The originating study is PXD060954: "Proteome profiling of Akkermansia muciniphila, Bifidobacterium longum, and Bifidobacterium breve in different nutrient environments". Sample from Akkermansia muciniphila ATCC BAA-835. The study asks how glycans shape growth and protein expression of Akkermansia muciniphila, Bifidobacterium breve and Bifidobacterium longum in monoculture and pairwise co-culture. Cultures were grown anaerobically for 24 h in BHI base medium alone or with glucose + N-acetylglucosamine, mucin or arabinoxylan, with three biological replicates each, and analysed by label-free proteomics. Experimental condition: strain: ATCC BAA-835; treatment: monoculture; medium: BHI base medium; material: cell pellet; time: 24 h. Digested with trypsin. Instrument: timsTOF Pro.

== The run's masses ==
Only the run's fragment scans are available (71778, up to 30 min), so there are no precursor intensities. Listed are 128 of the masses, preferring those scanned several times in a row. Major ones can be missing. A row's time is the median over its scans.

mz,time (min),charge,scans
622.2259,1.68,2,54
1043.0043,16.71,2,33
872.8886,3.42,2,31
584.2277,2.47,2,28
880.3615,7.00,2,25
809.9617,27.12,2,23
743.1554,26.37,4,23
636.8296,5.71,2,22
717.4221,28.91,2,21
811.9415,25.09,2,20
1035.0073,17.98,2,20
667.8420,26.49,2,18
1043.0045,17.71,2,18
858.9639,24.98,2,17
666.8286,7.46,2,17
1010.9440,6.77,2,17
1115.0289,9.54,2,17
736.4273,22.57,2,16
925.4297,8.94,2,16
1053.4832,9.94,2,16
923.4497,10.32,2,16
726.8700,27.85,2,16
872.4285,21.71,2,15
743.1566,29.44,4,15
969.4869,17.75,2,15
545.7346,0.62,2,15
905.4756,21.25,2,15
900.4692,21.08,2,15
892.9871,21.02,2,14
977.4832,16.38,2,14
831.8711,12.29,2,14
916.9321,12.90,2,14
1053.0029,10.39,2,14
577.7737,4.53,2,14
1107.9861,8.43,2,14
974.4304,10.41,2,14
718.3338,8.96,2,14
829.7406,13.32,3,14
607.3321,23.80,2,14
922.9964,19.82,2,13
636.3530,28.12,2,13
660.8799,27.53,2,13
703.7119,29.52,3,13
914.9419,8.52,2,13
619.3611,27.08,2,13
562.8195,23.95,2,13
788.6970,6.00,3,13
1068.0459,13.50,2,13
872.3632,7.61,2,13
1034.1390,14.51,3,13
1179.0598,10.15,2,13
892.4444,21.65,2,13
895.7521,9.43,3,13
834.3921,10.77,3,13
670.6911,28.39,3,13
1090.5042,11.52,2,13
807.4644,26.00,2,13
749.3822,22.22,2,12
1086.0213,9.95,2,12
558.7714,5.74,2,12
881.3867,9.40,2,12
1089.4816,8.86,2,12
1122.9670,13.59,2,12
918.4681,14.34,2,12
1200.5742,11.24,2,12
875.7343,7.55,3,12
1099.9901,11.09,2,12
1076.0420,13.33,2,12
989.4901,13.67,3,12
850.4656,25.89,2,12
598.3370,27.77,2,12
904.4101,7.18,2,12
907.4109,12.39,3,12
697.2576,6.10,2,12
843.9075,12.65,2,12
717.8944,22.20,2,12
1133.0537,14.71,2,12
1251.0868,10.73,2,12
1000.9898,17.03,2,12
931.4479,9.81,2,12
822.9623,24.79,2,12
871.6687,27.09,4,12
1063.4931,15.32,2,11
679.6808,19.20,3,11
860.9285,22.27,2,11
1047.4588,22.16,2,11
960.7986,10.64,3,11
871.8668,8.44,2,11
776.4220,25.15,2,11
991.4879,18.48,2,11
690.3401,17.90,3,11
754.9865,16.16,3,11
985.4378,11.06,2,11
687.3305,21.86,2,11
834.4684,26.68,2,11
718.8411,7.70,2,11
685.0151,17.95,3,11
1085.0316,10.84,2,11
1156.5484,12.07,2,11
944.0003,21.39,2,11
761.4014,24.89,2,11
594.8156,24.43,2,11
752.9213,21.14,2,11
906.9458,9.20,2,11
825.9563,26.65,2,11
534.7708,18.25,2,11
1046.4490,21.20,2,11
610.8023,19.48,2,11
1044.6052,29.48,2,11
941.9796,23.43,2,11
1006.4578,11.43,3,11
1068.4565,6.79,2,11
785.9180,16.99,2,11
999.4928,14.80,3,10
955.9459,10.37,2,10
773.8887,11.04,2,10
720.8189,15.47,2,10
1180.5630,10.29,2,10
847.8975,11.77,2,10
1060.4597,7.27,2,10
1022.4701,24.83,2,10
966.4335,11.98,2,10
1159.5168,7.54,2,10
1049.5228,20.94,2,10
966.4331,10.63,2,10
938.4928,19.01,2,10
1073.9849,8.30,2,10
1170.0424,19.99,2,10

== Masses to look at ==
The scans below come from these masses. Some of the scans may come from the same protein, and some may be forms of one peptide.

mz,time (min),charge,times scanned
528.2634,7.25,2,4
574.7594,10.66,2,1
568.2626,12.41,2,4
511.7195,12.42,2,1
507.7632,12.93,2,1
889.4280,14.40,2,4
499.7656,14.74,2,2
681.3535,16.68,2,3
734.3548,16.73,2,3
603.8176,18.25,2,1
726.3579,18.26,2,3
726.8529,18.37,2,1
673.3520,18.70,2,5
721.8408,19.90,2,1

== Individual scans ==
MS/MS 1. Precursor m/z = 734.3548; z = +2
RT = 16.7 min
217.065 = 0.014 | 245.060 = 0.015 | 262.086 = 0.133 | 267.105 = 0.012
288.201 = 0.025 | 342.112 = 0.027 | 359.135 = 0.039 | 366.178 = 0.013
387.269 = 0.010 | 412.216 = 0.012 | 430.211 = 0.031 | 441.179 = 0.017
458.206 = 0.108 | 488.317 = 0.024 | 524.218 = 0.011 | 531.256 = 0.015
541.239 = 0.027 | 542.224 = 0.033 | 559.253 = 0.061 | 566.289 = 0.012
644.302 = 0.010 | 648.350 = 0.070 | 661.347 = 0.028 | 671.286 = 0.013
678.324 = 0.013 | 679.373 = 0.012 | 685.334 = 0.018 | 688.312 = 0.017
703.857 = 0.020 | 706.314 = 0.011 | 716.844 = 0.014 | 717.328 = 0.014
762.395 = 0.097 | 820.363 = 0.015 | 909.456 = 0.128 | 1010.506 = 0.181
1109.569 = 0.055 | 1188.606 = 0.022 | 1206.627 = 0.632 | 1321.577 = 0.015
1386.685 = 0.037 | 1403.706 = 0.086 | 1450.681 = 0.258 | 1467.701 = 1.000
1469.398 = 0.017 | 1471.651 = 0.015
Call: M(+15.99)NPVTFNC(+57.02)TVLR 99%
Protein: Methylmalonyl-CoA carboxytransferase (Amuc_2034, B2UP73)
Assigned peaks:
217.065 = 0.014 [?] | 245.060 = 0.015 [b(2)-NH3] | 262.086 = 0.133 [b(2)] | 267.105 = 0.012 [?]
288.201 = 0.025 [y(2)] | 342.112 = 0.027 [b(3)-NH3] | 359.135 = 0.039 [b(3)] | 366.178 = 0.013 [?]
387.269 = 0.010 [y(3)] | 412.216 = 0.012 [internal NPVT] | 430.211 = 0.031 [a(4)] | 441.179 = 0.017 [b(4)-NH3]
458.206 = 0.108 [b(4)] | 488.317 = 0.024 [y(4)] | 524.218 = 0.011 [?] | 531.256 = 0.015 [a(5)]
541.239 = 0.027 [b(5)-H2O] | 542.224 = 0.033 [b(5)-NH3] | 559.253 = 0.061 [b(5)] | 566.289 = 0.012 [?]
644.302 = 0.010 [?] | 648.350 = 0.070 [y(5)] | 661.347 = 0.028 [?] | 671.286 = 0.013 [?]
678.324 = 0.013 [a(6)] | 679.373 = 0.012 [?] | 685.334 = 0.018 [?] | 688.312 = 0.017 [b(6)-H2O]
703.857 = 0.020 [?] | 706.314 = 0.011 [b(6)] | 716.844 = 0.014 [?] | 717.328 = 0.014 [?]
762.395 = 0.097 [y(6)] | 820.363 = 0.015 [b(7)] | 909.456 = 0.128 [y(7)] | 1010.506 = 0.181 [y(8)]
1109.569 = 0.055 [y(9)] | 1188.606 = 0.022 [y(10)-H2O] | 1206.627 = 0.632 [y(10)] | 1321.577 = 0.015 [?]
1386.685 = 0.037 [?] | 1403.706 = 0.086 [?] | 1450.681 = 0.258 [?] | 1467.701 = 1.000 [parent]
1469.398 = 0.017 [?] | 1471.651 = 0.015 [?]

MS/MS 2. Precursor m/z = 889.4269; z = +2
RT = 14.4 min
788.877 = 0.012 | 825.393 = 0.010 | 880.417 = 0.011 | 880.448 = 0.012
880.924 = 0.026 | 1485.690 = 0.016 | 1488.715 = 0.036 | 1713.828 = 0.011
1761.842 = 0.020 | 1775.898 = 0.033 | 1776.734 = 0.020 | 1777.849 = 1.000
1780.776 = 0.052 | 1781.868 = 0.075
Call: TTSPVHTTQTFVDMGR 60%; something unlisted 40%
Protein: Methylmalonyl-CoA carboxytransferase (Amuc_2034, B2UP73), if the peptide is right
Assigned peaks:
788.877 = 0.012 [?] | 825.393 = 0.010 [y(7)] | 880.417 = 0.011 [parent-H2O^2] | 880.448 = 0.012 [?]
880.924 = 0.026 [parent-NH3^2] | 1485.690 = 0.016 [?] | 1488.715 = 0.036 [y(13)] | 1713.828 = 0.011 [?]
1761.842 = 0.020 [?] | 1775.898 = 0.033 [?] | 1776.734 = 0.020 [?] | 1777.849 = 1.000 [parent]
1780.776 = 0.052 [?] | 1781.868 = 0.075 [?]

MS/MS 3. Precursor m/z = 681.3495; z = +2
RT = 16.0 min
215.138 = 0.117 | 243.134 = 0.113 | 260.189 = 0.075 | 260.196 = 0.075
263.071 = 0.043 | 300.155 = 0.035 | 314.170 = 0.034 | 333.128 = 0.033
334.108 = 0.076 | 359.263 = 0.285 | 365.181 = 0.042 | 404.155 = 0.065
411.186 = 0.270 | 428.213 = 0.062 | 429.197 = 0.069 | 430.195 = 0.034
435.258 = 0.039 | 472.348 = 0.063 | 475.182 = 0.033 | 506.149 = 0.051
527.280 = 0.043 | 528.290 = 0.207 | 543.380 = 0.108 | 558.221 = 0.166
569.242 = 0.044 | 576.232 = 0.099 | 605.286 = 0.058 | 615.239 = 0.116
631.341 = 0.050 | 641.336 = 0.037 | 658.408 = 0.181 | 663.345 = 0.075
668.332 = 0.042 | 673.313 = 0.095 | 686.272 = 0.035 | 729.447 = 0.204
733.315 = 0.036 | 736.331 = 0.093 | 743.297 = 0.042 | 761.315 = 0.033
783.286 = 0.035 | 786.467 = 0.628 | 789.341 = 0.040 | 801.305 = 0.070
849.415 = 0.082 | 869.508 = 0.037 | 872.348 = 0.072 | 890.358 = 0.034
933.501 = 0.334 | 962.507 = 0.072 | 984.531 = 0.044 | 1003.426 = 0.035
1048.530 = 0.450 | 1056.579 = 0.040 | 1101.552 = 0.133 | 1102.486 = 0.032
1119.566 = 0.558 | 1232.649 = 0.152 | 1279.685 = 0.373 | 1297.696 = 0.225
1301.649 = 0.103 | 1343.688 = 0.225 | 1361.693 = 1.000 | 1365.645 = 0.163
Call: ELADM(+15.99)GADAIVIK 99%
Protein: Methylmalonyl-CoA carboxytransferase (Amuc_2034, B2UP73)
Assigned peaks:
215.138 = 0.117 [a(2)] | 243.134 = 0.113 [b(2)] | 260.189 = 0.075 [?] | 260.196 = 0.075 [y(2)]
263.071 = 0.043 [?] | 300.155 = 0.035 [internal LAD] | 314.170 = 0.034 [b(3)] | 333.128 = 0.033 [?]
334.108 = 0.076 [internal ADM(+15.99)] | 359.263 = 0.285 [y(3)] | 365.181 = 0.042 [?] | 404.155 = 0.065 [?]
411.186 = 0.270 [b(4)-H2O] | 428.213 = 0.062 [?] | 429.197 = 0.069 [b(4)] | 430.195 = 0.034 [?]
435.258 = 0.039 [?] | 472.348 = 0.063 [y(4)] | 475.182 = 0.033 [?] | 506.149 = 0.051 [?]
527.280 = 0.043 [?] | 528.290 = 0.207 [?] | 543.380 = 0.108 [y(5)] | 558.221 = 0.166 [b(5)-H2O]
569.242 = 0.044 [?] | 576.232 = 0.099 [b(5)] | 605.286 = 0.058 [?] | 615.239 = 0.116 [b(6)-H2O]
631.341 = 0.050 [?] | 641.336 = 0.037 [?] | 658.408 = 0.181 [y(6)] | 663.345 = 0.075 [?]
668.332 = 0.042 [?] | 673.313 = 0.095 [?] | 686.272 = 0.035 [b(7)-H2O] | 729.447 = 0.204 [y(7)]
733.315 = 0.036 [?] | 736.331 = 0.093 [?] | 743.297 = 0.042 [?] | 761.315 = 0.033 [?]
783.286 = 0.035 [?] | 786.467 = 0.628 [y(8)] | 789.341 = 0.040 [?] | 801.305 = 0.070 [b(8)-H2O]
849.415 = 0.082 [?] | 869.508 = 0.037 [y(9)-CH4SO] | 872.348 = 0.072 [b(9)-H2O] | 890.358 = 0.034 [b(9)]
933.501 = 0.334 [y(9)] | 962.507 = 0.072 [?] | 984.531 = 0.044 [y(10)-CH4SO] | 1003.426 = 0.035 [b(10)]
1048.530 = 0.450 [y(10)] | 1056.579 = 0.040 [?] | 1101.552 = 0.133 [y(11)-H2O] | 1102.486 = 0.032 [?]
1119.566 = 0.558 [y(11)] | 1232.649 = 0.152 [y(12)] | 1279.685 = 0.373 [?] | 1297.696 = 0.225 [?]
1301.649 = 0.103 [?] | 1343.688 = 0.225 [?] | 1361.693 = 1.000 [parent] | 1365.645 = 0.163 [?]

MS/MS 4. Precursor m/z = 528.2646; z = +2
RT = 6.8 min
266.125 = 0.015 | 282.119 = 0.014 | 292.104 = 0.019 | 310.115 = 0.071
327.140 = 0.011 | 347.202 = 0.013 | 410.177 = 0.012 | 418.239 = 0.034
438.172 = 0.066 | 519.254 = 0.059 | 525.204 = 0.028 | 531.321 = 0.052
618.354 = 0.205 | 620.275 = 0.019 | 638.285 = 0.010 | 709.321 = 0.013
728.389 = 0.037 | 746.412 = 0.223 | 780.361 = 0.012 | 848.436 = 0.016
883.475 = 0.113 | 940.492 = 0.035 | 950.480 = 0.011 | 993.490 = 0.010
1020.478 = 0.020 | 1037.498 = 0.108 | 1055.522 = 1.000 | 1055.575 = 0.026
Call: DGHQSLAATR 99%
Protein: Methylmalonyl-CoA carboxytransferase (Amuc_2034, B2UP73)
Assigned peaks:
266.125 = 0.015 [internal HQ] | 282.119 = 0.014 [a(3)] | 292.104 = 0.019 [b(3)-H2O] | 310.115 = 0.071 [b(3)]
327.140 = 0.011 [?] | 347.202 = 0.013 [y(3)] | 410.177 = 0.012 [a(4)] | 418.239 = 0.034 [y(4)]
438.172 = 0.066 [b(4)] | 519.254 = 0.059 [parent-H2O^2] | 525.204 = 0.028 [b(5)] | 531.321 = 0.052 [y(5)]
618.354 = 0.205 [y(6)] | 620.275 = 0.019 [b(6)-H2O] | 638.285 = 0.010 [b(6)] | 709.321 = 0.013 [b(7)]
728.389 = 0.037 [?] | 746.412 = 0.223 [y(7)] | 780.361 = 0.012 [b(8)] | 848.436 = 0.016 [?]
883.475 = 0.113 [y(8)] | 940.492 = 0.035 [y(9)] | 950.480 = 0.011 [?] | 993.490 = 0.010 [?]
1020.478 = 0.020 [?] | 1037.498 = 0.108 [?] | 1055.522 = 1.000 [parent] | 1055.575 = 0.026 [?]

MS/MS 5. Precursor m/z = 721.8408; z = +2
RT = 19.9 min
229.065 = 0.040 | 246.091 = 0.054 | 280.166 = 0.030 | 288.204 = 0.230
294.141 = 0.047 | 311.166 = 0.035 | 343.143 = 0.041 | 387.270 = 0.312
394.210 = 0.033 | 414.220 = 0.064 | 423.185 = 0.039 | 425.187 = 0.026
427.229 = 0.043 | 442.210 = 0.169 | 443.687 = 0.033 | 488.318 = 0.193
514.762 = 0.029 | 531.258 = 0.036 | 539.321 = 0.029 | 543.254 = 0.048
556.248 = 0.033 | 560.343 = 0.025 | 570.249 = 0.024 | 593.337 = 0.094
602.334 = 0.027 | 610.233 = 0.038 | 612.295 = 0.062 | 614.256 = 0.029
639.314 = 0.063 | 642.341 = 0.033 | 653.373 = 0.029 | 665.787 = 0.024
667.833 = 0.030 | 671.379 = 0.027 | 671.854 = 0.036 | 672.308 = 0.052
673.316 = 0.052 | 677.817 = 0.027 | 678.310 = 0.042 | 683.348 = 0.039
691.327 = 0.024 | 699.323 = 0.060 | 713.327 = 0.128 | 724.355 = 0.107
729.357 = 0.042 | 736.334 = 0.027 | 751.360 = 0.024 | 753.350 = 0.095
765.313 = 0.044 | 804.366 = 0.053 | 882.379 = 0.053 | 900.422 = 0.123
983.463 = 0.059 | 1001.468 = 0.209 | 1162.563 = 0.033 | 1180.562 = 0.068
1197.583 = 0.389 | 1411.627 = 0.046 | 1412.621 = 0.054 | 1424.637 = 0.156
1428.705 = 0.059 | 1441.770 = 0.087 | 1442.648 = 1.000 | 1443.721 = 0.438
Relative to scan 1, the neutral mass is about 25.03 Da lighter. Shared peaks include scan 1's y(2), y(3) and y(4).
Call: MNPVTFNC(+47.98)TVLR 90%
Protein: Methylmalonyl-CoA carboxytransferase (Amuc_2034, B2UP73)
Assigned peaks:
229.065 = 0.040 [b(2)-NH3] | 246.091 = 0.054 [b(2)] | 280.166 = 0.030 [?] | 288.204 = 0.230 [y(2)]
294.141 = 0.047 [?] | 311.166 = 0.035 [?] | 343.143 = 0.041 [b(3)] | 387.270 = 0.312 [y(3)]
394.210 = 0.033 [?] | 414.220 = 0.064 [?] | 423.185 = 0.039 [?] | 425.187 = 0.026 [b(4)-NH3]
427.229 = 0.043 [?] | 442.210 = 0.169 [b(4)] | 443.687 = 0.033 [?] | 488.318 = 0.193 [y(4)]
514.762 = 0.029 [?] | 531.258 = 0.036 [?] | 539.321 = 0.029 [?] | 543.254 = 0.048 [b(5)]
556.248 = 0.033 [?] | 560.343 = 0.025 [?] | 570.249 = 0.024 [?] | 593.337 = 0.094 [?]
602.334 = 0.027 [?] | 610.233 = 0.038 [?] | 612.295 = 0.062 [?] | 614.256 = 0.029 [?]
639.314 = 0.063 [y(5)] | 642.341 = 0.033 [?] | 653.373 = 0.029 [?] | 665.787 = 0.024 [?]
667.833 = 0.030 [?] | 671.379 = 0.027 [?] | 671.854 = 0.036 [?] | 672.308 = 0.052 [b(6)-H2O]
673.316 = 0.052 [?] | 677.817 = 0.027 [?] | 678.310 = 0.042 [?] | 683.348 = 0.039 [?]
691.327 = 0.024 [?] | 699.323 = 0.060 [?] | 713.327 = 0.128 [parent-NH3^2] | 724.355 = 0.107 [?]
729.357 = 0.042 [?] | 736.334 = 0.027 [y(6)-NH3] | 751.360 = 0.024 [?] | 753.350 = 0.095 [y(6)]
765.313 = 0.044 [?] | 804.366 = 0.053 [b(7)] | 882.379 = 0.053 [?] | 900.422 = 0.123 [y(7)]
983.463 = 0.059 [y(8)-H2O] | 1001.468 = 0.209 [y(8)] | 1162.563 = 0.033 [?] | 1180.562 = 0.068 [y(10)-NH3]
1197.583 = 0.389 [y(10)] | 1411.627 = 0.046 [?] | 1412.621 = 0.054 [?] | 1424.637 = 0.156 [?]
1428.705 = 0.059 [?] | 1441.770 = 0.087 [?] | 1442.648 = 1.000 [?] | 1443.721 = 0.438 [?]

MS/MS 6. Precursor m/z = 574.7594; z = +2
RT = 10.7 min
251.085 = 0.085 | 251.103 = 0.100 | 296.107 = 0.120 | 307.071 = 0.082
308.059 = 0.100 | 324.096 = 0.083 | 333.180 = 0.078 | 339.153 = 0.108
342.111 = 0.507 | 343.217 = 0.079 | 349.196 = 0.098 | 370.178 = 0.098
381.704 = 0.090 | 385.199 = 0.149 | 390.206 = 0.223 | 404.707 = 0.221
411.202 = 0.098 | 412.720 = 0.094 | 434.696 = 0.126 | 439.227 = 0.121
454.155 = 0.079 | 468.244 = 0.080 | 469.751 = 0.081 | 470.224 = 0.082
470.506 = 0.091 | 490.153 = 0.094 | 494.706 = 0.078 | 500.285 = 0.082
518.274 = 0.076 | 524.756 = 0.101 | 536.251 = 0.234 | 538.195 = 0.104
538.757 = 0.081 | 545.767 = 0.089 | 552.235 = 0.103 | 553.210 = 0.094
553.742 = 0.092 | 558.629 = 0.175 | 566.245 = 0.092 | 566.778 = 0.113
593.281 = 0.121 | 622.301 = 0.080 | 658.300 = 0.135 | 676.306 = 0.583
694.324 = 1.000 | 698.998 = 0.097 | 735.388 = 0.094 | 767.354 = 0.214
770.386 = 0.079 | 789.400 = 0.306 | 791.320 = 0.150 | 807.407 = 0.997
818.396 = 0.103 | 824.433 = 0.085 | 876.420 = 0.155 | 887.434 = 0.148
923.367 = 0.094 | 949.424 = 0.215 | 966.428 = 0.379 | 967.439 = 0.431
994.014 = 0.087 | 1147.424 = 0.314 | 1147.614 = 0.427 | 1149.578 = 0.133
Call: AGAQAHGTIC(+57.02)Y 99%
Protein: Methylmalonyl-CoA carboxytransferase (Amuc_2034, B2UP73)
Assigned peaks:
251.085 = 0.085 [?] | 251.103 = 0.100 [?] | 296.107 = 0.120 [?] | 307.071 = 0.082 [?]
308.059 = 0.100 [?] | 324.096 = 0.083 [?] | 333.180 = 0.078 [?] | 339.153 = 0.108 [b(8)-NH3^2]
342.111 = 0.507 [y(2)] | 343.217 = 0.079 [?] | 349.196 = 0.098 [?] | 370.178 = 0.098 [?]
381.704 = 0.090 [?] | 385.199 = 0.149 [?] | 390.206 = 0.223 [?] | 404.707 = 0.221 [?]
411.202 = 0.098 [?] | 412.720 = 0.094 [?] | 434.696 = 0.126 [?] | 439.227 = 0.121 [?]
454.155 = 0.079 [?] | 468.244 = 0.080 [?] | 469.751 = 0.081 [?] | 470.224 = 0.082 [?]
470.506 = 0.091 [?] | 490.153 = 0.094 [?] | 494.706 = 0.078 [?] | 500.285 = 0.082 [?]
518.274 = 0.076 [?] | 524.756 = 0.101 [?] | 536.251 = 0.234 [b(6)] | 538.195 = 0.104 [?]
538.757 = 0.081 [?] | 545.767 = 0.089 [?] | 552.235 = 0.103 [?] | 553.210 = 0.094 [?]
553.742 = 0.092 [?] | 558.629 = 0.175 [?] | 566.245 = 0.092 [parent-NH3^2] | 566.778 = 0.113 [?]
593.281 = 0.121 [b(7)] | 622.301 = 0.080 [?] | 658.300 = 0.135 [?] | 676.306 = 0.583 [b(8)-H2O]
694.324 = 1.000 [b(8)] | 698.998 = 0.097 [?] | 735.388 = 0.094 [?] | 767.354 = 0.214 [?]
770.386 = 0.079 [?] | 789.400 = 0.306 [b(9)-H2O] | 791.320 = 0.150 [?] | 807.407 = 0.997 [b(9)]
818.396 = 0.103 [?] | 824.433 = 0.085 [?] | 876.420 = 0.155 [?] | 887.434 = 0.148 [?]
923.367 = 0.094 [?] | 949.424 = 0.215 [y(8)] | 966.428 = 0.379 [?] | 967.439 = 0.431 [b(10)]
994.014 = 0.087 [?] | 1147.424 = 0.314 [?] | 1147.614 = 0.427 [?] | 1149.578 = 0.133 [?]

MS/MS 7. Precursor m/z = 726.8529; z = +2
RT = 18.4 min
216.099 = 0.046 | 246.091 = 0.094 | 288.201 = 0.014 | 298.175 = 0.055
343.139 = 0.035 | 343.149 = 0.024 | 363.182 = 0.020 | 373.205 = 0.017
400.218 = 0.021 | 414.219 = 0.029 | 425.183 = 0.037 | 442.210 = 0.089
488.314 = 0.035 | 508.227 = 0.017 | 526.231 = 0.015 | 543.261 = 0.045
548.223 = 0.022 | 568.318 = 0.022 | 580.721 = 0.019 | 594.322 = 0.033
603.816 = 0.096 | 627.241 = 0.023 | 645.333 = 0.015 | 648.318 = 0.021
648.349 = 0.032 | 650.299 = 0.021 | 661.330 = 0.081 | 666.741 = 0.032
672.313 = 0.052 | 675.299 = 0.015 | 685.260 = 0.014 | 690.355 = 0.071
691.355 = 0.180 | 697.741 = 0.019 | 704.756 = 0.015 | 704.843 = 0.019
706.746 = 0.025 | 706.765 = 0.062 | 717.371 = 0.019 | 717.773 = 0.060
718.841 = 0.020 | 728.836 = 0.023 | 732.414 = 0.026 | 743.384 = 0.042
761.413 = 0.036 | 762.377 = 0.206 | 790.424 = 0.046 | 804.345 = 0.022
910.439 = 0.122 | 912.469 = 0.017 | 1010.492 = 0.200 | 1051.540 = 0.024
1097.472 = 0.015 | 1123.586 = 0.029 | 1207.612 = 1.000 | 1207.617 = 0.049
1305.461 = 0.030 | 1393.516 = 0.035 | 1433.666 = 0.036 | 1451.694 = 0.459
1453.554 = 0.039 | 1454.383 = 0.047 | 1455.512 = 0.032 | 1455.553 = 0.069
Compared with scan 5, this peptide measures about 10.02 Da heavier. Recurring here: scan 5's b(2), b(3), b(4), b(5), y(2) and y(4). Moved by the same mass: that scan's y(7) to 910.439, y(10) to 1207.612.
Call: MNPVTFN(+0.98)C(+57.02)TVLR 80%; something unlisted 20%
Protein: Methylmalonyl-CoA carboxytransferase (Amuc_2034, B2UP73), if the peptide is right
Assigned peaks:
216.099 = 0.046 [?] | 246.091 = 0.094 [b(2)] | 288.201 = 0.014 [y(2)] | 298.175 = 0.055 [internal PVT]
343.139 = 0.035 [b(3)] | 343.149 = 0.024 [?] | 363.182 = 0.020 [?] | 373.205 = 0.017 [?]
400.218 = 0.021 [?] | 414.219 = 0.029 [?] | 425.183 = 0.037 [b(4)-NH3] | 442.210 = 0.089 [b(4)]
488.314 = 0.035 [y(4)] | 508.227 = 0.017 [?] | 526.231 = 0.015 [b(5)-NH3] | 543.261 = 0.045 [b(5)]
548.223 = 0.022 [?] | 568.318 = 0.022 [?] | 580.721 = 0.019 [?] | 594.322 = 0.033 [?]
603.816 = 0.096 [?] | 627.241 = 0.023 [?] | 645.333 = 0.015 [?] | 648.318 = 0.021 [?]
648.349 = 0.032 [y(5)] | 650.299 = 0.021 [?] | 661.330 = 0.081 [y(11)^2] | 666.741 = 0.032 [?]
672.313 = 0.052 [b(6)-H2O] | 675.299 = 0.015 [?] | 685.260 = 0.014 [?] | 690.355 = 0.071 [?]
691.355 = 0.180 [?] | 697.741 = 0.019 [?] | 704.756 = 0.015 [?] | 704.843 = 0.019 [?]
706.746 = 0.025 [?] | 706.765 = 0.062 [?] | 717.371 = 0.019 [?] | 717.773 = 0.060 [?]
718.841 = 0.020 [?] | 728.836 = 0.023 [?] | 732.414 = 0.026 [?] | 743.384 = 0.042 [?]
761.413 = 0.036 [?] | 762.377 = 0.206 [?] | 790.424 = 0.046 [?] | 804.345 = 0.022 [?]
910.439 = 0.122 [y(7)] | 912.469 = 0.017 [?] | 1010.492 = 0.200 [?] | 1051.540 = 0.024 [?]
1097.472 = 0.015 [?] | 1123.586 = 0.029 [?] | 1207.612 = 1.000 [y(10)] | 1207.617 = 0.049 [?]
1305.461 = 0.030 [?] | 1393.516 = 0.035 [?] | 1433.666 = 0.036 [?] | 1451.694 = 0.459 [?]
1453.554 = 0.039 [?] | 1454.383 = 0.047 [?] | 1455.512 = 0.032 [?] | 1455.553 = 0.069 [?]

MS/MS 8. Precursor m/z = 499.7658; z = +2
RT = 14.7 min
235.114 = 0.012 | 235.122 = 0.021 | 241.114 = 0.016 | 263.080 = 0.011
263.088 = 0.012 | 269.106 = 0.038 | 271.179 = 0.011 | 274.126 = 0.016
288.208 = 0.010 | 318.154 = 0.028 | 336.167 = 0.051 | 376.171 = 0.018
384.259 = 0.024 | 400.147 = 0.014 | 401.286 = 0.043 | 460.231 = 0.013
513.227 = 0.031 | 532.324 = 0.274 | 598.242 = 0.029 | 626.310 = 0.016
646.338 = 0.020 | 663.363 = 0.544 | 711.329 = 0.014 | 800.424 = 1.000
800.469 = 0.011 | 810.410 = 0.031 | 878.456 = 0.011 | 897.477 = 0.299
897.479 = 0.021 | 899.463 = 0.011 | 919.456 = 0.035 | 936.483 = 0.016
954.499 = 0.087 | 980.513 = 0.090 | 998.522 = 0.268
Call: TPHMMLLR 99%
Protein: Methylmalonyl-CoA carboxytransferase (Amuc_2034, B2UP73)
Assigned peaks:
235.114 = 0.012 [?] | 235.122 = 0.021 [?] | 241.114 = 0.016 [?] | 263.080 = 0.011 [?]
263.088 = 0.012 [internal MM] | 269.106 = 0.038 [internal HM] | 271.179 = 0.011 [y(2)-NH3] | 274.126 = 0.016 [?]
288.208 = 0.010 [y(2)] | 318.154 = 0.028 [b(3)-H2O] | 336.167 = 0.051 [b(3)] | 376.171 = 0.018 [internal MML]
384.259 = 0.024 [y(3)-NH3] | 400.147 = 0.014 [internal HMM] | 401.286 = 0.043 [y(3)] | 460.231 = 0.013 [?]
513.227 = 0.031 [internal HMML] | 532.324 = 0.274 [y(4)] | 598.242 = 0.029 [b(5)] | 626.310 = 0.016 [?]
646.338 = 0.020 [y(5)-NH3] | 663.363 = 0.544 [y(5)] | 711.329 = 0.014 [b(6)] | 800.424 = 1.000 [y(6)]
800.469 = 0.011 [?] | 810.410 = 0.031 [?] | 878.456 = 0.011 [?] | 897.477 = 0.299 [?]
897.479 = 0.021 [y(7)] | 899.463 = 0.011 [?] | 919.456 = 0.035 [?] | 936.483 = 0.016 [?]
954.499 = 0.087 [?] | 980.513 = 0.090 [?] | 998.522 = 0.268 [parent]

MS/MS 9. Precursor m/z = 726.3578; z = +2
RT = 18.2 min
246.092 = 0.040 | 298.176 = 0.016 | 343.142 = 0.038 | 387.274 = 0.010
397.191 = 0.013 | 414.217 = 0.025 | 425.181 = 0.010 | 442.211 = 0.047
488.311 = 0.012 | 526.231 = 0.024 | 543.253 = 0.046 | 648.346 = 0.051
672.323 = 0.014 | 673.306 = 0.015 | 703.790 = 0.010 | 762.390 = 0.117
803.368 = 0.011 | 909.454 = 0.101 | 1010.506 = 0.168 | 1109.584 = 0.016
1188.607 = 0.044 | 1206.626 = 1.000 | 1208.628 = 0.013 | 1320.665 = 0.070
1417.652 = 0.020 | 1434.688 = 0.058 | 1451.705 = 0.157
Relative to scan 5, this peptide measures about 9.03 Da heavier. Shared peaks include scan 5's b(2), b(3), b(4), b(5), y(3) and y(4). Moved by the same mass: scan 5's y(5) to 648.346, y(6) to 762.390, y(7) to 909.454, y(8) to 1010.506, y(10) to 1206.626.
Call: MNPVTFNC(+57.02)TVLR 99%
Protein: Methylmalonyl-CoA carboxytransferase (Amuc_2034, B2UP73)
Assigned peaks:
246.092 = 0.040 [b(2)] | 298.176 = 0.016 [internal PVT] | 343.142 = 0.038 [b(3)] | 387.274 = 0.010 [y(3)]
397.191 = 0.013 [?] | 414.217 = 0.025 [a(4)] | 425.181 = 0.010 [b(4)-NH3] | 442.211 = 0.047 [b(4)]
488.311 = 0.012 [y(4)] | 526.231 = 0.024 [b(5)-NH3] | 543.253 = 0.046 [b(5)] | 648.346 = 0.051 [y(5)]
672.323 = 0.014 [b(6)-H2O] | 673.306 = 0.015 [b(6)-NH3] | 703.790 = 0.010 [?] | 762.390 = 0.117 [y(6)]
803.368 = 0.011 [?] | 909.454 = 0.101 [y(7)] | 1010.506 = 0.168 [y(8)] | 1109.584 = 0.016 [y(9)]
1188.607 = 0.044 [y(10)-H2O] | 1206.626 = 1.000 [y(10)] | 1208.628 = 0.013 [?] | 1320.665 = 0.070 [y(11)]
1417.652 = 0.020 [?] | 1434.688 = 0.058 [?] | 1451.705 = 0.157 [parent]

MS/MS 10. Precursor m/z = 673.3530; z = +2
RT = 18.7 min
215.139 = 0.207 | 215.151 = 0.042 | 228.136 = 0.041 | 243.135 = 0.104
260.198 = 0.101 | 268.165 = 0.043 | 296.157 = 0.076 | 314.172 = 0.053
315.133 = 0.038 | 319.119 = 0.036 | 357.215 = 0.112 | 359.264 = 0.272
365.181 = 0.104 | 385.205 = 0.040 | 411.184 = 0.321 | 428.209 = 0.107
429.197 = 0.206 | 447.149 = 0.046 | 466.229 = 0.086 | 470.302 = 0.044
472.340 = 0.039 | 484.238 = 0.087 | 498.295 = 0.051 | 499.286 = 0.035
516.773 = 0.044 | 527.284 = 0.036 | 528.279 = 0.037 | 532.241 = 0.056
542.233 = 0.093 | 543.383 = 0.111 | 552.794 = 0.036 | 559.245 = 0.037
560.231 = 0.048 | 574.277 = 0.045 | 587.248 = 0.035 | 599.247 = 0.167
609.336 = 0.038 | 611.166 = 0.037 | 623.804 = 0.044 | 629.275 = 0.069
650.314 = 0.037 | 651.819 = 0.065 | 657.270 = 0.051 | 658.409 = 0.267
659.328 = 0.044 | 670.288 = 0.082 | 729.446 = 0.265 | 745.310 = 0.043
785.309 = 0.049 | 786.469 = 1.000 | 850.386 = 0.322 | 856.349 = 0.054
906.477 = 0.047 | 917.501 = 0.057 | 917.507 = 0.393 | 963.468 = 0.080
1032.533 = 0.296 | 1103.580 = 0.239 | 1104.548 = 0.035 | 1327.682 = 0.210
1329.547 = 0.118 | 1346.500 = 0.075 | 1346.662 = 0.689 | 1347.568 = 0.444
Against scan 3, this peptide measures about 15.99 Da lighter. The peaks in common include scan 3's b(4), y(2), y(3), y(4), y(5), y(6), y(7) and y(8). Shifted by that mass: that scan's b(5) to 560.231, y(9) to 917.507, y(10) to 1032.533, y(11) to 1103.580.
Call: ELADMGADAIVIK 99%
Protein: Methylmalonyl-CoA carboxytransferase (Amuc_2034, B2UP73)
Assigned peaks:
215.139 = 0.207 [a(2)] | 215.151 = 0.042 [?] | 228.136 = 0.041 [?] | 243.135 = 0.104 [b(2)]
260.198 = 0.101 [y(2)] | 268.165 = 0.043 [?] | 296.157 = 0.076 [b(3)-H2O] | 314.172 = 0.053 [b(3)]
315.133 = 0.038 [?] | 319.119 = 0.036 [?] | 357.215 = 0.112 [?] | 359.264 = 0.272 [y(3)]
365.181 = 0.104 [?] | 385.205 = 0.040 [?] | 411.184 = 0.321 [b(4)-H2O] | 428.209 = 0.107 [?]
429.197 = 0.206 [b(4)] | 447.149 = 0.046 [?] | 466.229 = 0.086 [?] | 470.302 = 0.044 [?]
472.340 = 0.039 [y(4)] | 484.238 = 0.087 [?] | 498.295 = 0.051 [?] | 499.286 = 0.035 [?]
516.773 = 0.044 [y(10)^2] | 527.284 = 0.036 [?] | 528.279 = 0.037 [?] | 532.241 = 0.056 [a(5)]
542.233 = 0.093 [b(5)-H2O] | 543.383 = 0.111 [y(5)] | 552.794 = 0.036 [?] | 559.245 = 0.037 [?]
560.231 = 0.048 [b(5)] | 574.277 = 0.045 [?] | 587.248 = 0.035 [?] | 599.247 = 0.167 [b(6)-H2O]
609.336 = 0.038 [?] | 611.166 = 0.037 [?] | 623.804 = 0.044 [?] | 629.275 = 0.069 [?]
650.314 = 0.037 [?] | 651.819 = 0.065 [?] | 657.270 = 0.051 [?] | 658.409 = 0.267 [y(6)]
659.328 = 0.044 [?] | 670.288 = 0.082 [b(7)-H2O] | 729.446 = 0.265 [y(7)] | 745.310 = 0.043 [?]
785.309 = 0.049 [b(8)-H2O] | 786.469 = 1.000 [y(8)] | 850.386 = 0.322 [?] | 856.349 = 0.054 [b(9)-H2O]
906.477 = 0.047 [?] | 917.501 = 0.057 [?] | 917.507 = 0.393 [y(9)] | 963.468 = 0.080 [?]
1032.533 = 0.296 [y(10)] | 1103.580 = 0.239 [y(11)] | 1104.548 = 0.035 [?] | 1327.682 = 0.210 [?]
1329.547 = 0.118 [?] | 1346.500 = 0.075 [?] | 1346.662 = 0.689 [?] | 1347.568 = 0.444 [?]

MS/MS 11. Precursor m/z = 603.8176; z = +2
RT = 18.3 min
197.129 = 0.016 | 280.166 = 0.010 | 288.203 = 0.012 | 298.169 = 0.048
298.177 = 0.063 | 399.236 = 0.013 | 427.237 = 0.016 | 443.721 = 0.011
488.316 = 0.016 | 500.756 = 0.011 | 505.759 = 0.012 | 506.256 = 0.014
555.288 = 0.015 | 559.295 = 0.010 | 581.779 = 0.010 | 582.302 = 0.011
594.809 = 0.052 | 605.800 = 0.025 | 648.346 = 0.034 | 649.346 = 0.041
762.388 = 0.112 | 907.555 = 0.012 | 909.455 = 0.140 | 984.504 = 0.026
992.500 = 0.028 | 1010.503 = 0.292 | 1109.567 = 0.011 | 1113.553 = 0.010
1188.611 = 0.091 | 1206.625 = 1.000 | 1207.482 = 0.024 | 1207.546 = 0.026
Against scan 9, the neutral mass is about 245.08 Da lighter. The peaks in common include scan 9's y(4), y(5), y(6), y(7), y(8) and y(9). Shifted by that mass: scan 9's b(4) to 197.129 (b(2) here), b(5) to 298.177 (b(3) here).
Call: PVTFNC(+57.02)TVLR 99%
Protein: Methylmalonyl-CoA carboxytransferase (Amuc_2034, B2UP73)
Assigned peaks:
197.129 = 0.016 [b(2)] | 280.166 = 0.010 [b(3)-H2O] | 288.203 = 0.012 [y(2)] | 298.169 = 0.048 [?]
298.177 = 0.063 [b(3)] | 399.236 = 0.013 [?] | 427.237 = 0.016 [b(4)-H2O] | 443.721 = 0.011 [?]
488.316 = 0.016 [y(4)] | 500.756 = 0.011 [?] | 505.759 = 0.012 [y(8)^2] | 506.256 = 0.014 [y(8)^2+i]
555.288 = 0.015 [y(9)^2] | 559.295 = 0.010 [?] | 581.779 = 0.010 [?] | 582.302 = 0.011 [?]
594.809 = 0.052 [parent-H2O^2] | 605.800 = 0.025 [?] | 648.346 = 0.034 [y(5)] | 649.346 = 0.041 [?]
762.388 = 0.112 [y(6)] | 907.555 = 0.012 [?] | 909.455 = 0.140 [y(7)] | 984.504 = 0.026 [?]
992.500 = 0.028 [y(8)-H2O] | 1010.503 = 0.292 [y(8)] | 1109.567 = 0.011 [y(9)] | 1113.553 = 0.010 [?]
1188.611 = 0.091 [?] | 1206.625 = 1.000 [parent] | 1207.482 = 0.024 [?] | 1207.546 = 0.026 [?]

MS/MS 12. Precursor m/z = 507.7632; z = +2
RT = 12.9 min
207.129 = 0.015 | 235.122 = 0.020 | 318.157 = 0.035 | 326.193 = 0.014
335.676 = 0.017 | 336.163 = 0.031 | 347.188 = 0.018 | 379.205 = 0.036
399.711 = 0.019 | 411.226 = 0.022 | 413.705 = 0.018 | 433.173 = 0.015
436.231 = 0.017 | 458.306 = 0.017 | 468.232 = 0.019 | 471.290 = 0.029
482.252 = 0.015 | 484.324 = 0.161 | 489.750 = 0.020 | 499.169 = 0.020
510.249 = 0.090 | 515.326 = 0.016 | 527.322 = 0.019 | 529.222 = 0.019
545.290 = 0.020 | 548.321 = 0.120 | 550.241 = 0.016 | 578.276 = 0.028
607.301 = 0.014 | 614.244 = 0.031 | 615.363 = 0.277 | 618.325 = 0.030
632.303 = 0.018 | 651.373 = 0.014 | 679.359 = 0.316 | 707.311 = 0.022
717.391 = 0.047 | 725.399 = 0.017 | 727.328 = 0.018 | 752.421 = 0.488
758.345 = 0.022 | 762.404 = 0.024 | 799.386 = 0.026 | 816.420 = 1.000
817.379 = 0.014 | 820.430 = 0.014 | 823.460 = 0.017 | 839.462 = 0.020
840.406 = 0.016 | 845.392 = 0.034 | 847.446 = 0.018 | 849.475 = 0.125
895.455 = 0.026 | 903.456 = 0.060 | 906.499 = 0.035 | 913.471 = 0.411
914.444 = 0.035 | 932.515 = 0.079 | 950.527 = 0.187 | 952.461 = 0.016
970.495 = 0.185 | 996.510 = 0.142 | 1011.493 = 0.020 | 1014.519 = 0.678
Against scan 8, the neutral mass is about 15.99 Da heavier. The peaks in common include that scan's b(3). Moved by the same mass: that scan's b(5) to 614.244, b(6) to 727.328, y(4) to 548.321, y(5) to 679.359, y(6) to 816.420.
Call: TPHMM(+15.99)LLR 98%
Protein: Methylmalonyl-CoA carboxytransferase (Amuc_2034, B2UP73)
Assigned peaks:
207.129 = 0.015 [?] | 235.122 = 0.020 [?] | 318.157 = 0.035 [b(3)-H2O] | 326.193 = 0.014 [?]
335.676 = 0.017 [?] | 336.163 = 0.031 [b(3)] | 347.188 = 0.018 [?] | 379.205 = 0.036 [?]
399.711 = 0.019 [?] | 411.226 = 0.022 [?] | 413.705 = 0.018 [?] | 433.173 = 0.015 [?]
436.231 = 0.017 [?] | 458.306 = 0.017 [?] | 468.232 = 0.019 [?] | 471.290 = 0.029 [?]
482.252 = 0.015 [?] | 484.324 = 0.161 [y(4)-CH4SO] | 489.750 = 0.020 [?] | 499.169 = 0.020 [?]
510.249 = 0.090 [?] | 515.326 = 0.016 [?] | 527.322 = 0.019 [?] | 529.222 = 0.019 [internal HMM(+15.99)L]
545.290 = 0.020 [?] | 548.321 = 0.120 [y(4)] | 550.241 = 0.016 [b(5)-CH4SO] | 578.276 = 0.028 [?]
607.301 = 0.014 [?] | 614.244 = 0.031 [b(5)] | 615.363 = 0.277 [y(5)-CH4SO] | 618.325 = 0.030 [?]
632.303 = 0.018 [?] | 651.373 = 0.014 [?] | 679.359 = 0.316 [y(5)] | 707.311 = 0.022 [?]
717.391 = 0.047 [?] | 725.399 = 0.017 [?] | 727.328 = 0.018 [b(6)] | 752.421 = 0.488 [y(6)-CH4SO]
758.345 = 0.022 [?] | 762.404 = 0.024 [?] | 799.386 = 0.026 [y(6)-NH3] | 816.420 = 1.000 [y(6)]
817.379 = 0.014 [?] | 820.430 = 0.014 [?] | 823.460 = 0.017 [?] | 839.462 = 0.020 [?]
840.406 = 0.016 [b(7)] | 845.392 = 0.034 [?] | 847.446 = 0.018 [?] | 849.475 = 0.125 [y(7)-CH4SO]
895.455 = 0.026 [?] | 903.456 = 0.060 [?] | 906.499 = 0.035 [?] | 913.471 = 0.411 [y(7)]
914.444 = 0.035 [?] | 932.515 = 0.079 [?] | 950.527 = 0.187 [?] | 952.461 = 0.016 [?]
970.495 = 0.185 [?] | 996.510 = 0.142 [?] | 1011.493 = 0.020 [?] | 1014.519 = 0.678 [parent]

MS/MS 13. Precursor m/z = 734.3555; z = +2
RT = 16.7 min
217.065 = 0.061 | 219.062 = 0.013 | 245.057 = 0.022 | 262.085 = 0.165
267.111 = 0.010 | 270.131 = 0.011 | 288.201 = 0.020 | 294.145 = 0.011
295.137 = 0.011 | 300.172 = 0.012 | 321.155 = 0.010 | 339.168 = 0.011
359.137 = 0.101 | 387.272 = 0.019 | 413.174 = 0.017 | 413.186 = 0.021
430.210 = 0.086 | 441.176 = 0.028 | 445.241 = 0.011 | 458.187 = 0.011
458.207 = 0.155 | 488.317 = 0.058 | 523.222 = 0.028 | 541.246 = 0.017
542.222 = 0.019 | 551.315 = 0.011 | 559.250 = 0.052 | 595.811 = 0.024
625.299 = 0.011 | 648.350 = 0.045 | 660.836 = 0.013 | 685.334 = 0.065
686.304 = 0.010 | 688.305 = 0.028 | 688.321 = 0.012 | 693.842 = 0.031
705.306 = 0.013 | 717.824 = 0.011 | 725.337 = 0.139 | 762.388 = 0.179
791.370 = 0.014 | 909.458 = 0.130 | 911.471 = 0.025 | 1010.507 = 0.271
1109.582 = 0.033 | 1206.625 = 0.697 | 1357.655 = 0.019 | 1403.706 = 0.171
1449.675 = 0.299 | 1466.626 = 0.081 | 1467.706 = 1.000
Same precursor as scan 1 and at about the same time. The peaks in common include scan 1's y(3), y(4), y(5), y(6), y(7), y(8), y(9) and y(10).
Call: M(+15.99)NPVTFNC(+57.02)TVLR 99%
Protein: Methylmalonyl-CoA carboxytransferase (Amuc_2034, B2UP73)
Assigned peaks:
217.065 = 0.061 [?] | 219.062 = 0.013 [?] | 245.057 = 0.022 [b(2)-NH3] | 262.085 = 0.165 [b(2)]
267.111 = 0.010 [?] | 270.131 = 0.011 [?] | 288.201 = 0.020 [y(2)] | 294.145 = 0.011 [?]
295.137 = 0.011 [b(3)-CH4SO] | 300.172 = 0.012 [?] | 321.155 = 0.010 [?] | 339.168 = 0.011 [?]
359.137 = 0.101 [b(3)] | 387.272 = 0.019 [y(3)] | 413.174 = 0.017 [?] | 413.186 = 0.021 [?]
430.210 = 0.086 [a(4)] | 441.176 = 0.028 [b(4)-NH3] | 445.241 = 0.011 [internal PVTF] | 458.187 = 0.011 [?]
458.207 = 0.155 [b(4)] | 488.317 = 0.058 [y(4)] | 523.222 = 0.028 [?] | 541.246 = 0.017 [b(5)-H2O]
542.222 = 0.019 [b(5)-NH3] | 551.315 = 0.011 [?] | 559.250 = 0.052 [b(5)] | 595.811 = 0.024 [?]
625.299 = 0.011 [?] | 648.350 = 0.045 [y(5)] | 660.836 = 0.013 [y(11)^2] | 685.334 = 0.065 [?]
686.304 = 0.010 [?] | 688.305 = 0.028 [b(6)-H2O] | 688.321 = 0.012 [?] | 693.842 = 0.031 [?]
705.306 = 0.013 [?] | 717.824 = 0.011 [?] | 725.337 = 0.139 [?] | 762.388 = 0.179 [y(6)]
791.370 = 0.014 [?] | 909.458 = 0.130 [y(7)] | 911.471 = 0.025 [?] | 1010.507 = 0.271 [y(8)]
1109.582 = 0.033 [y(9)] | 1206.625 = 0.697 [y(10)] | 1357.655 = 0.019 [?] | 1403.706 = 0.171 [?]
1449.675 = 0.299 [?] | 1466.626 = 0.081 [?] | 1467.706 = 1.000 [parent]

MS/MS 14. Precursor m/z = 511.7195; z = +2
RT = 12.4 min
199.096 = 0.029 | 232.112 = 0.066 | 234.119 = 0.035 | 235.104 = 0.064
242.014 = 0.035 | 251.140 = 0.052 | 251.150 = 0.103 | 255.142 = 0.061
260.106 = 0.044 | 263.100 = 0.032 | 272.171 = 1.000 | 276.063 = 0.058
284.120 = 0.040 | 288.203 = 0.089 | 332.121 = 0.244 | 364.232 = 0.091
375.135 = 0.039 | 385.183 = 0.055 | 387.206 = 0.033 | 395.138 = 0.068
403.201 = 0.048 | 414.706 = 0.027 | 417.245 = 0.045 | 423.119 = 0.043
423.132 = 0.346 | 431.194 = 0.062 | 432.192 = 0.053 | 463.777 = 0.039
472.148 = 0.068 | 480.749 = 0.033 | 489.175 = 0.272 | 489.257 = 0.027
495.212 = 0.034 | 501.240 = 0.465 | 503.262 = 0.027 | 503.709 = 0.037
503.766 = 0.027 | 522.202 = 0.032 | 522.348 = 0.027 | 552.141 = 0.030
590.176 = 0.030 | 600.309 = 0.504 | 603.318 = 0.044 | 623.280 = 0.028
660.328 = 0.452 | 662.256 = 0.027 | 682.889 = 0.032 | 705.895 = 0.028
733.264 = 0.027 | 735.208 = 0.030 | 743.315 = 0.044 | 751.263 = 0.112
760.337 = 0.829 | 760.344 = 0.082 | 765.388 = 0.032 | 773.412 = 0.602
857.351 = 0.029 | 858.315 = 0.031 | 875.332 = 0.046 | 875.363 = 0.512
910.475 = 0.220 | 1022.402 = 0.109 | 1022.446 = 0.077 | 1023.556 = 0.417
Call: FDC(+57.02)VNDPR 99%
Protein: Methylmalonyl-CoA carboxytransferase (Amuc_2034, B2UP73)
Assigned peaks:
199.096 = 0.029 [?] | 232.112 = 0.066 [internal C(+57.02)V-CO] | 234.119 = 0.035 [?] | 235.104 = 0.064 [a(2)]
242.014 = 0.035 [?] | 251.140 = 0.052 [?] | 251.150 = 0.103 [?] | 255.142 = 0.061 [y(2)-NH3]
260.106 = 0.044 [internal C(+57.02)V] | 263.100 = 0.032 [b(2)] | 272.171 = 1.000 [y(2)] | 276.063 = 0.058 [internal DC(+57.02)]
284.120 = 0.040 [?] | 288.203 = 0.089 [?] | 332.121 = 0.244 [?] | 364.232 = 0.091 [?]
375.135 = 0.039 [?] | 385.183 = 0.055 [?] | 387.206 = 0.033 [?] | 395.138 = 0.068 [a(3)]
403.201 = 0.048 [?] | 414.706 = 0.027 [?] | 417.245 = 0.045 [?] | 423.119 = 0.043 [?]
423.132 = 0.346 [b(3)] | 431.194 = 0.062 [?] | 432.192 = 0.053 [?] | 463.777 = 0.039 [?]
472.148 = 0.068 [?] | 480.749 = 0.033 [?] | 489.175 = 0.272 [internal DC(+57.02)VN] | 489.257 = 0.027 [?]
495.212 = 0.034 [?] | 501.240 = 0.465 [y(4)] | 503.262 = 0.027 [?] | 503.709 = 0.037 [?]
503.766 = 0.027 [?] | 522.202 = 0.032 [b(4)] | 522.348 = 0.027 [?] | 552.141 = 0.030 [?]
590.176 = 0.030 [?] | 600.309 = 0.504 [y(5)] | 603.318 = 0.044 [?] | 623.280 = 0.028 [?]
660.328 = 0.452 [?] | 662.256 = 0.027 [?] | 682.889 = 0.032 [?] | 705.895 = 0.028 [?]
733.264 = 0.027 [b(6)-H2O] | 735.208 = 0.030 [?] | 743.315 = 0.044 [y(6)-NH3] | 751.263 = 0.112 [b(6)]
760.337 = 0.829 [y(6)] | 760.344 = 0.082 [?] | 765.388 = 0.032 [?] | 773.412 = 0.602 [?]
857.351 = 0.029 [y(7)-H2O] | 858.315 = 0.031 [?] | 875.332 = 0.046 [?] | 875.363 = 0.512 [y(7)]
910.475 = 0.220 [?] | 1022.402 = 0.109 [?] | 1022.446 = 0.077 [?] | 1023.556 = 0.417 [?]

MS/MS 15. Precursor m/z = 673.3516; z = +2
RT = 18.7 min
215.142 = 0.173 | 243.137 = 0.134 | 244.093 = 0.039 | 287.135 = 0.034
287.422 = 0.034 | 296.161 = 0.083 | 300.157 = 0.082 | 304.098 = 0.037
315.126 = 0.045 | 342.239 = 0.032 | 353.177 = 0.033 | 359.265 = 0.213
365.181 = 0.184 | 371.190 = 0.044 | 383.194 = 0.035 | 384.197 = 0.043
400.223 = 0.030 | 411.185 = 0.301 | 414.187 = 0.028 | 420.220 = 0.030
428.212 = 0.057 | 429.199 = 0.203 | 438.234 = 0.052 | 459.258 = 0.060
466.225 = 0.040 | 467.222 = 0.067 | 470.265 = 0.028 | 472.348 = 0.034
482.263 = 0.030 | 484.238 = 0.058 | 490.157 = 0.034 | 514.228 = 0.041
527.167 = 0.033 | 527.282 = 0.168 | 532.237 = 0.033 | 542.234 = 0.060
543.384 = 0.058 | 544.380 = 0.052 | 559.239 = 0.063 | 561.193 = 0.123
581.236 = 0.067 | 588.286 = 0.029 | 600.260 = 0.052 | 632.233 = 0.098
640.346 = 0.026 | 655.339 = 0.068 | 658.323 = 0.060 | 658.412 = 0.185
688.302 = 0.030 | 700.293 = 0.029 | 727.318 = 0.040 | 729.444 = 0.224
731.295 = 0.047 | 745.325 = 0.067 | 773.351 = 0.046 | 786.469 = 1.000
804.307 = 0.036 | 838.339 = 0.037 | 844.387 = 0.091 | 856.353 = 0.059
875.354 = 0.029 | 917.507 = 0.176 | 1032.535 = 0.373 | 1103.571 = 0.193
The same precursor as scan 10 and at about the same time. Shared peaks include that scan's y(4), y(5), y(6), y(7), y(8), y(9), y(10) and y(11).
Call: ELADMGADAIVIK 99%
Protein: Methylmalonyl-CoA carboxytransferase (Amuc_2034, B2UP73)
Assigned peaks:
215.142 = 0.173 [?] | 243.137 = 0.134 [b(2)] | 244.093 = 0.039 [internal GAD] | 287.135 = 0.034 [?]
287.422 = 0.034 [?] | 296.161 = 0.083 [b(3)-H2O] | 300.157 = 0.082 [?] | 304.098 = 0.037 [internal DMG]
315.126 = 0.045 [internal GADA] | 342.239 = 0.032 [y(3)-NH3] | 353.177 = 0.033 [?] | 359.265 = 0.213 [y(3)]
365.181 = 0.184 [?] | 371.190 = 0.044 [internal ADAI] | 383.194 = 0.035 [?] | 384.197 = 0.043 [?]
400.223 = 0.030 [?] | 411.185 = 0.301 [b(4)-H2O] | 414.187 = 0.028 [?] | 420.220 = 0.030 [?]
428.212 = 0.057 [?] | 429.199 = 0.203 [b(4)] | 438.234 = 0.052 [?] | 459.258 = 0.060 [y(9)^2]
466.225 = 0.040 [?] | 467.222 = 0.067 [?] | 470.265 = 0.028 [?] | 472.348 = 0.034 [y(4)]
482.263 = 0.030 [?] | 484.238 = 0.058 [?] | 490.157 = 0.034 [?] | 514.228 = 0.041 [?]
527.167 = 0.033 [?] | 527.282 = 0.168 [?] | 532.237 = 0.033 [?] | 542.234 = 0.060 [?]
543.384 = 0.058 [y(5)] | 544.380 = 0.052 [?] | 559.239 = 0.063 [?] | 561.193 = 0.123 [?]
581.236 = 0.067 [?] | 588.286 = 0.029 [?] | 600.260 = 0.052 [?] | 632.233 = 0.098 [?]
640.346 = 0.026 [?] | 655.339 = 0.068 [?] | 658.323 = 0.060 [?] | 658.412 = 0.185 [y(6)]
688.302 = 0.030 [b(7)] | 700.293 = 0.029 [?] | 727.318 = 0.040 [?] | 729.444 = 0.224 [y(7)]
731.295 = 0.047 [?] | 745.325 = 0.067 [?] | 773.351 = 0.046 [?] | 786.469 = 1.000 [y(8)]
804.307 = 0.036 [?] | 838.339 = 0.037 [?] | 844.387 = 0.091 [?] | 856.353 = 0.059 [b(9)-H2O]
875.354 = 0.029 [?] | 917.507 = 0.176 [y(9)] | 1032.535 = 0.373 [y(10)] | 1103.571 = 0.193 [y(11)]

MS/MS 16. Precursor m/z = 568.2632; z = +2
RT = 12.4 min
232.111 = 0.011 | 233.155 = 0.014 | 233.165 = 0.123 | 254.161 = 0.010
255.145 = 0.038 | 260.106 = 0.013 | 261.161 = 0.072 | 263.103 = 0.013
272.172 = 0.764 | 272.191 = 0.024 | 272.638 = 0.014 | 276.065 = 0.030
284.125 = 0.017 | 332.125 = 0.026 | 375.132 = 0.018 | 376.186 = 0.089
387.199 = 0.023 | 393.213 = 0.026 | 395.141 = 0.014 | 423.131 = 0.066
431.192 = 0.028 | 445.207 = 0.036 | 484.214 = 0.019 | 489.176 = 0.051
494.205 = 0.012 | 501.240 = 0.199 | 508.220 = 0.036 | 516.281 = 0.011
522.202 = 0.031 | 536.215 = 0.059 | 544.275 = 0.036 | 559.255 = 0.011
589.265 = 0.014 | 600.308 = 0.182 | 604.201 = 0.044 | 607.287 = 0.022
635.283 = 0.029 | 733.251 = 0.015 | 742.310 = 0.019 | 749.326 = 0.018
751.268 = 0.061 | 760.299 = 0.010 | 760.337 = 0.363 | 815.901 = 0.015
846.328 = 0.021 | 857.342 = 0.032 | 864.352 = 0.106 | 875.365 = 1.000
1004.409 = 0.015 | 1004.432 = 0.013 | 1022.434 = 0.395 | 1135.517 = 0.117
Relative to scan 14, this peptide measures about 113.09 Da heavier. The peaks in common include scan 14's y(2), y(4), y(5), y(6) and y(7). Moved by the same mass: that scan's b(2) to 376.186 (b(3) here), b(3) to 536.215 (b(4) here), b(4) to 635.283 (b(5) here), b(6) to 864.352 (b(7) here).
Call: IFDC(+57.02)VNDPR 99%
Protein: Methylmalonyl-CoA carboxytransferase (Amuc_2034, B2UP73)
Assigned peaks:
232.111 = 0.011 [internal C(+57.02)V-CO] | 233.155 = 0.014 [?] | 233.165 = 0.123 [a(2)] | 254.161 = 0.010 [y(2)-H2O]
255.145 = 0.038 [y(2)-NH3] | 260.106 = 0.013 [internal C(+57.02)V] | 261.161 = 0.072 [b(2)] | 263.103 = 0.013 [internal FD]
272.172 = 0.764 [y(2)] | 272.191 = 0.024 [?] | 272.638 = 0.014 [?] | 276.065 = 0.030 [internal DC(+57.02)]
284.125 = 0.017 [?] | 332.125 = 0.026 [?] | 375.132 = 0.018 [internal DC(+57.02)V] | 376.186 = 0.089 [b(3)]
387.199 = 0.023 [y(3)] | 393.213 = 0.026 [?] | 395.141 = 0.014 [?] | 423.131 = 0.066 [internal FDC(+57.02)]
431.192 = 0.028 [?] | 445.207 = 0.036 [?] | 484.214 = 0.019 [y(4)-NH3] | 489.176 = 0.051 [internal DC(+57.02)VN]
494.205 = 0.012 [?] | 501.240 = 0.199 [y(4)] | 508.220 = 0.036 [a(4)] | 516.281 = 0.011 [?]
522.202 = 0.031 [internal FDC(+57.02)V] | 536.215 = 0.059 [b(4)] | 544.275 = 0.036 [?] | 559.255 = 0.011 [parent-H2O^2]
589.265 = 0.014 [?] | 600.308 = 0.182 [y(5)] | 604.201 = 0.044 [?] | 607.287 = 0.022 [a(5)]
635.283 = 0.029 [b(5)] | 733.251 = 0.015 [?] | 742.310 = 0.019 [?] | 749.326 = 0.018 [b(6)]
751.268 = 0.061 [?] | 760.299 = 0.010 [?] | 760.337 = 0.363 [y(6)] | 815.901 = 0.015 [?]
846.328 = 0.021 [?] | 857.342 = 0.032 [?] | 864.352 = 0.106 [b(7)] | 875.365 = 1.000 [y(7)]
1004.409 = 0.015 [?] | 1004.432 = 0.013 [y(8)-H2O] | 1022.434 = 0.395 [y(8)] | 1135.517 = 0.117 [parent]

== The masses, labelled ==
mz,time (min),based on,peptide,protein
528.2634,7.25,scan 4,DGHQSLAATR,Methylmalonyl-CoA carboxytransferase (B2UP73)
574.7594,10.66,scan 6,AGAQAHGTIC(+57.02)Y,Methylmalonyl-CoA carboxytransferase (B2UP73)
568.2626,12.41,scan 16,IFDC(+57.02)VNDPR,Methylmalonyl-CoA carboxytransferase (B2UP73)
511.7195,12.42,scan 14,FDC(+57.02)VNDPR,Methylmalonyl-CoA carboxytransferase (B2UP73)
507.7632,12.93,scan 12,TPHMM(+15.99)LLR,Methylmalonyl-CoA carboxytransferase (B2UP73)
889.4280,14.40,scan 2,TTSPVHTTQTFVDMGR (uncertain),"Methylmalonyl-CoA carboxytransferase (B2UP73), if the peptide is right"
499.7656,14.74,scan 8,TPHMMLLR,Methylmalonyl-CoA carboxytransferase (B2UP73)
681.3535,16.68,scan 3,ELADM(+15.99)GADAIVIK,Methylmalonyl-CoA carboxytransferase (B2UP73)
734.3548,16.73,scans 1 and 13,M(+15.99)NPVTFNC(+57.02)TVLR,Methylmalonyl-CoA carboxytransferase (B2UP73)
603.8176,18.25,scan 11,PVTFNC(+57.02)TVLR,Methylmalonyl-CoA carboxytransferase (B2UP73)
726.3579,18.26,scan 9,MNPVTFNC(+57.02)TVLR,Methylmalonyl-CoA carboxytransferase (B2UP73)
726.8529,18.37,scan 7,MNPVTFN(+0.98)C(+57.02)TVLR (uncertain),"Methylmalonyl-CoA carboxytransferase (B2UP73), if the peptide is right"
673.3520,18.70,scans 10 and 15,ELADMGADAIVIK,Methylmalonyl-CoA carboxytransferase (B2UP73)
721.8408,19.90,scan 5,MNPVTFNC(+47.98)TVLR,Methylmalonyl-CoA carboxytransferase (B2UP73)

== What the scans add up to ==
- Scans 1, 3, 4, 5, 6, 8, 9, 10, 11, 12, 13, 14, 15 and 16: 8 peptides of Methylmalonyl-CoA carboxytransferase (Amuc_2034, B2UP73). These scans cover residues 1-22, 76-83, 115-123, 135-145 and 162-174 of its 507 residues. Scans 2 and 7 may belong here too.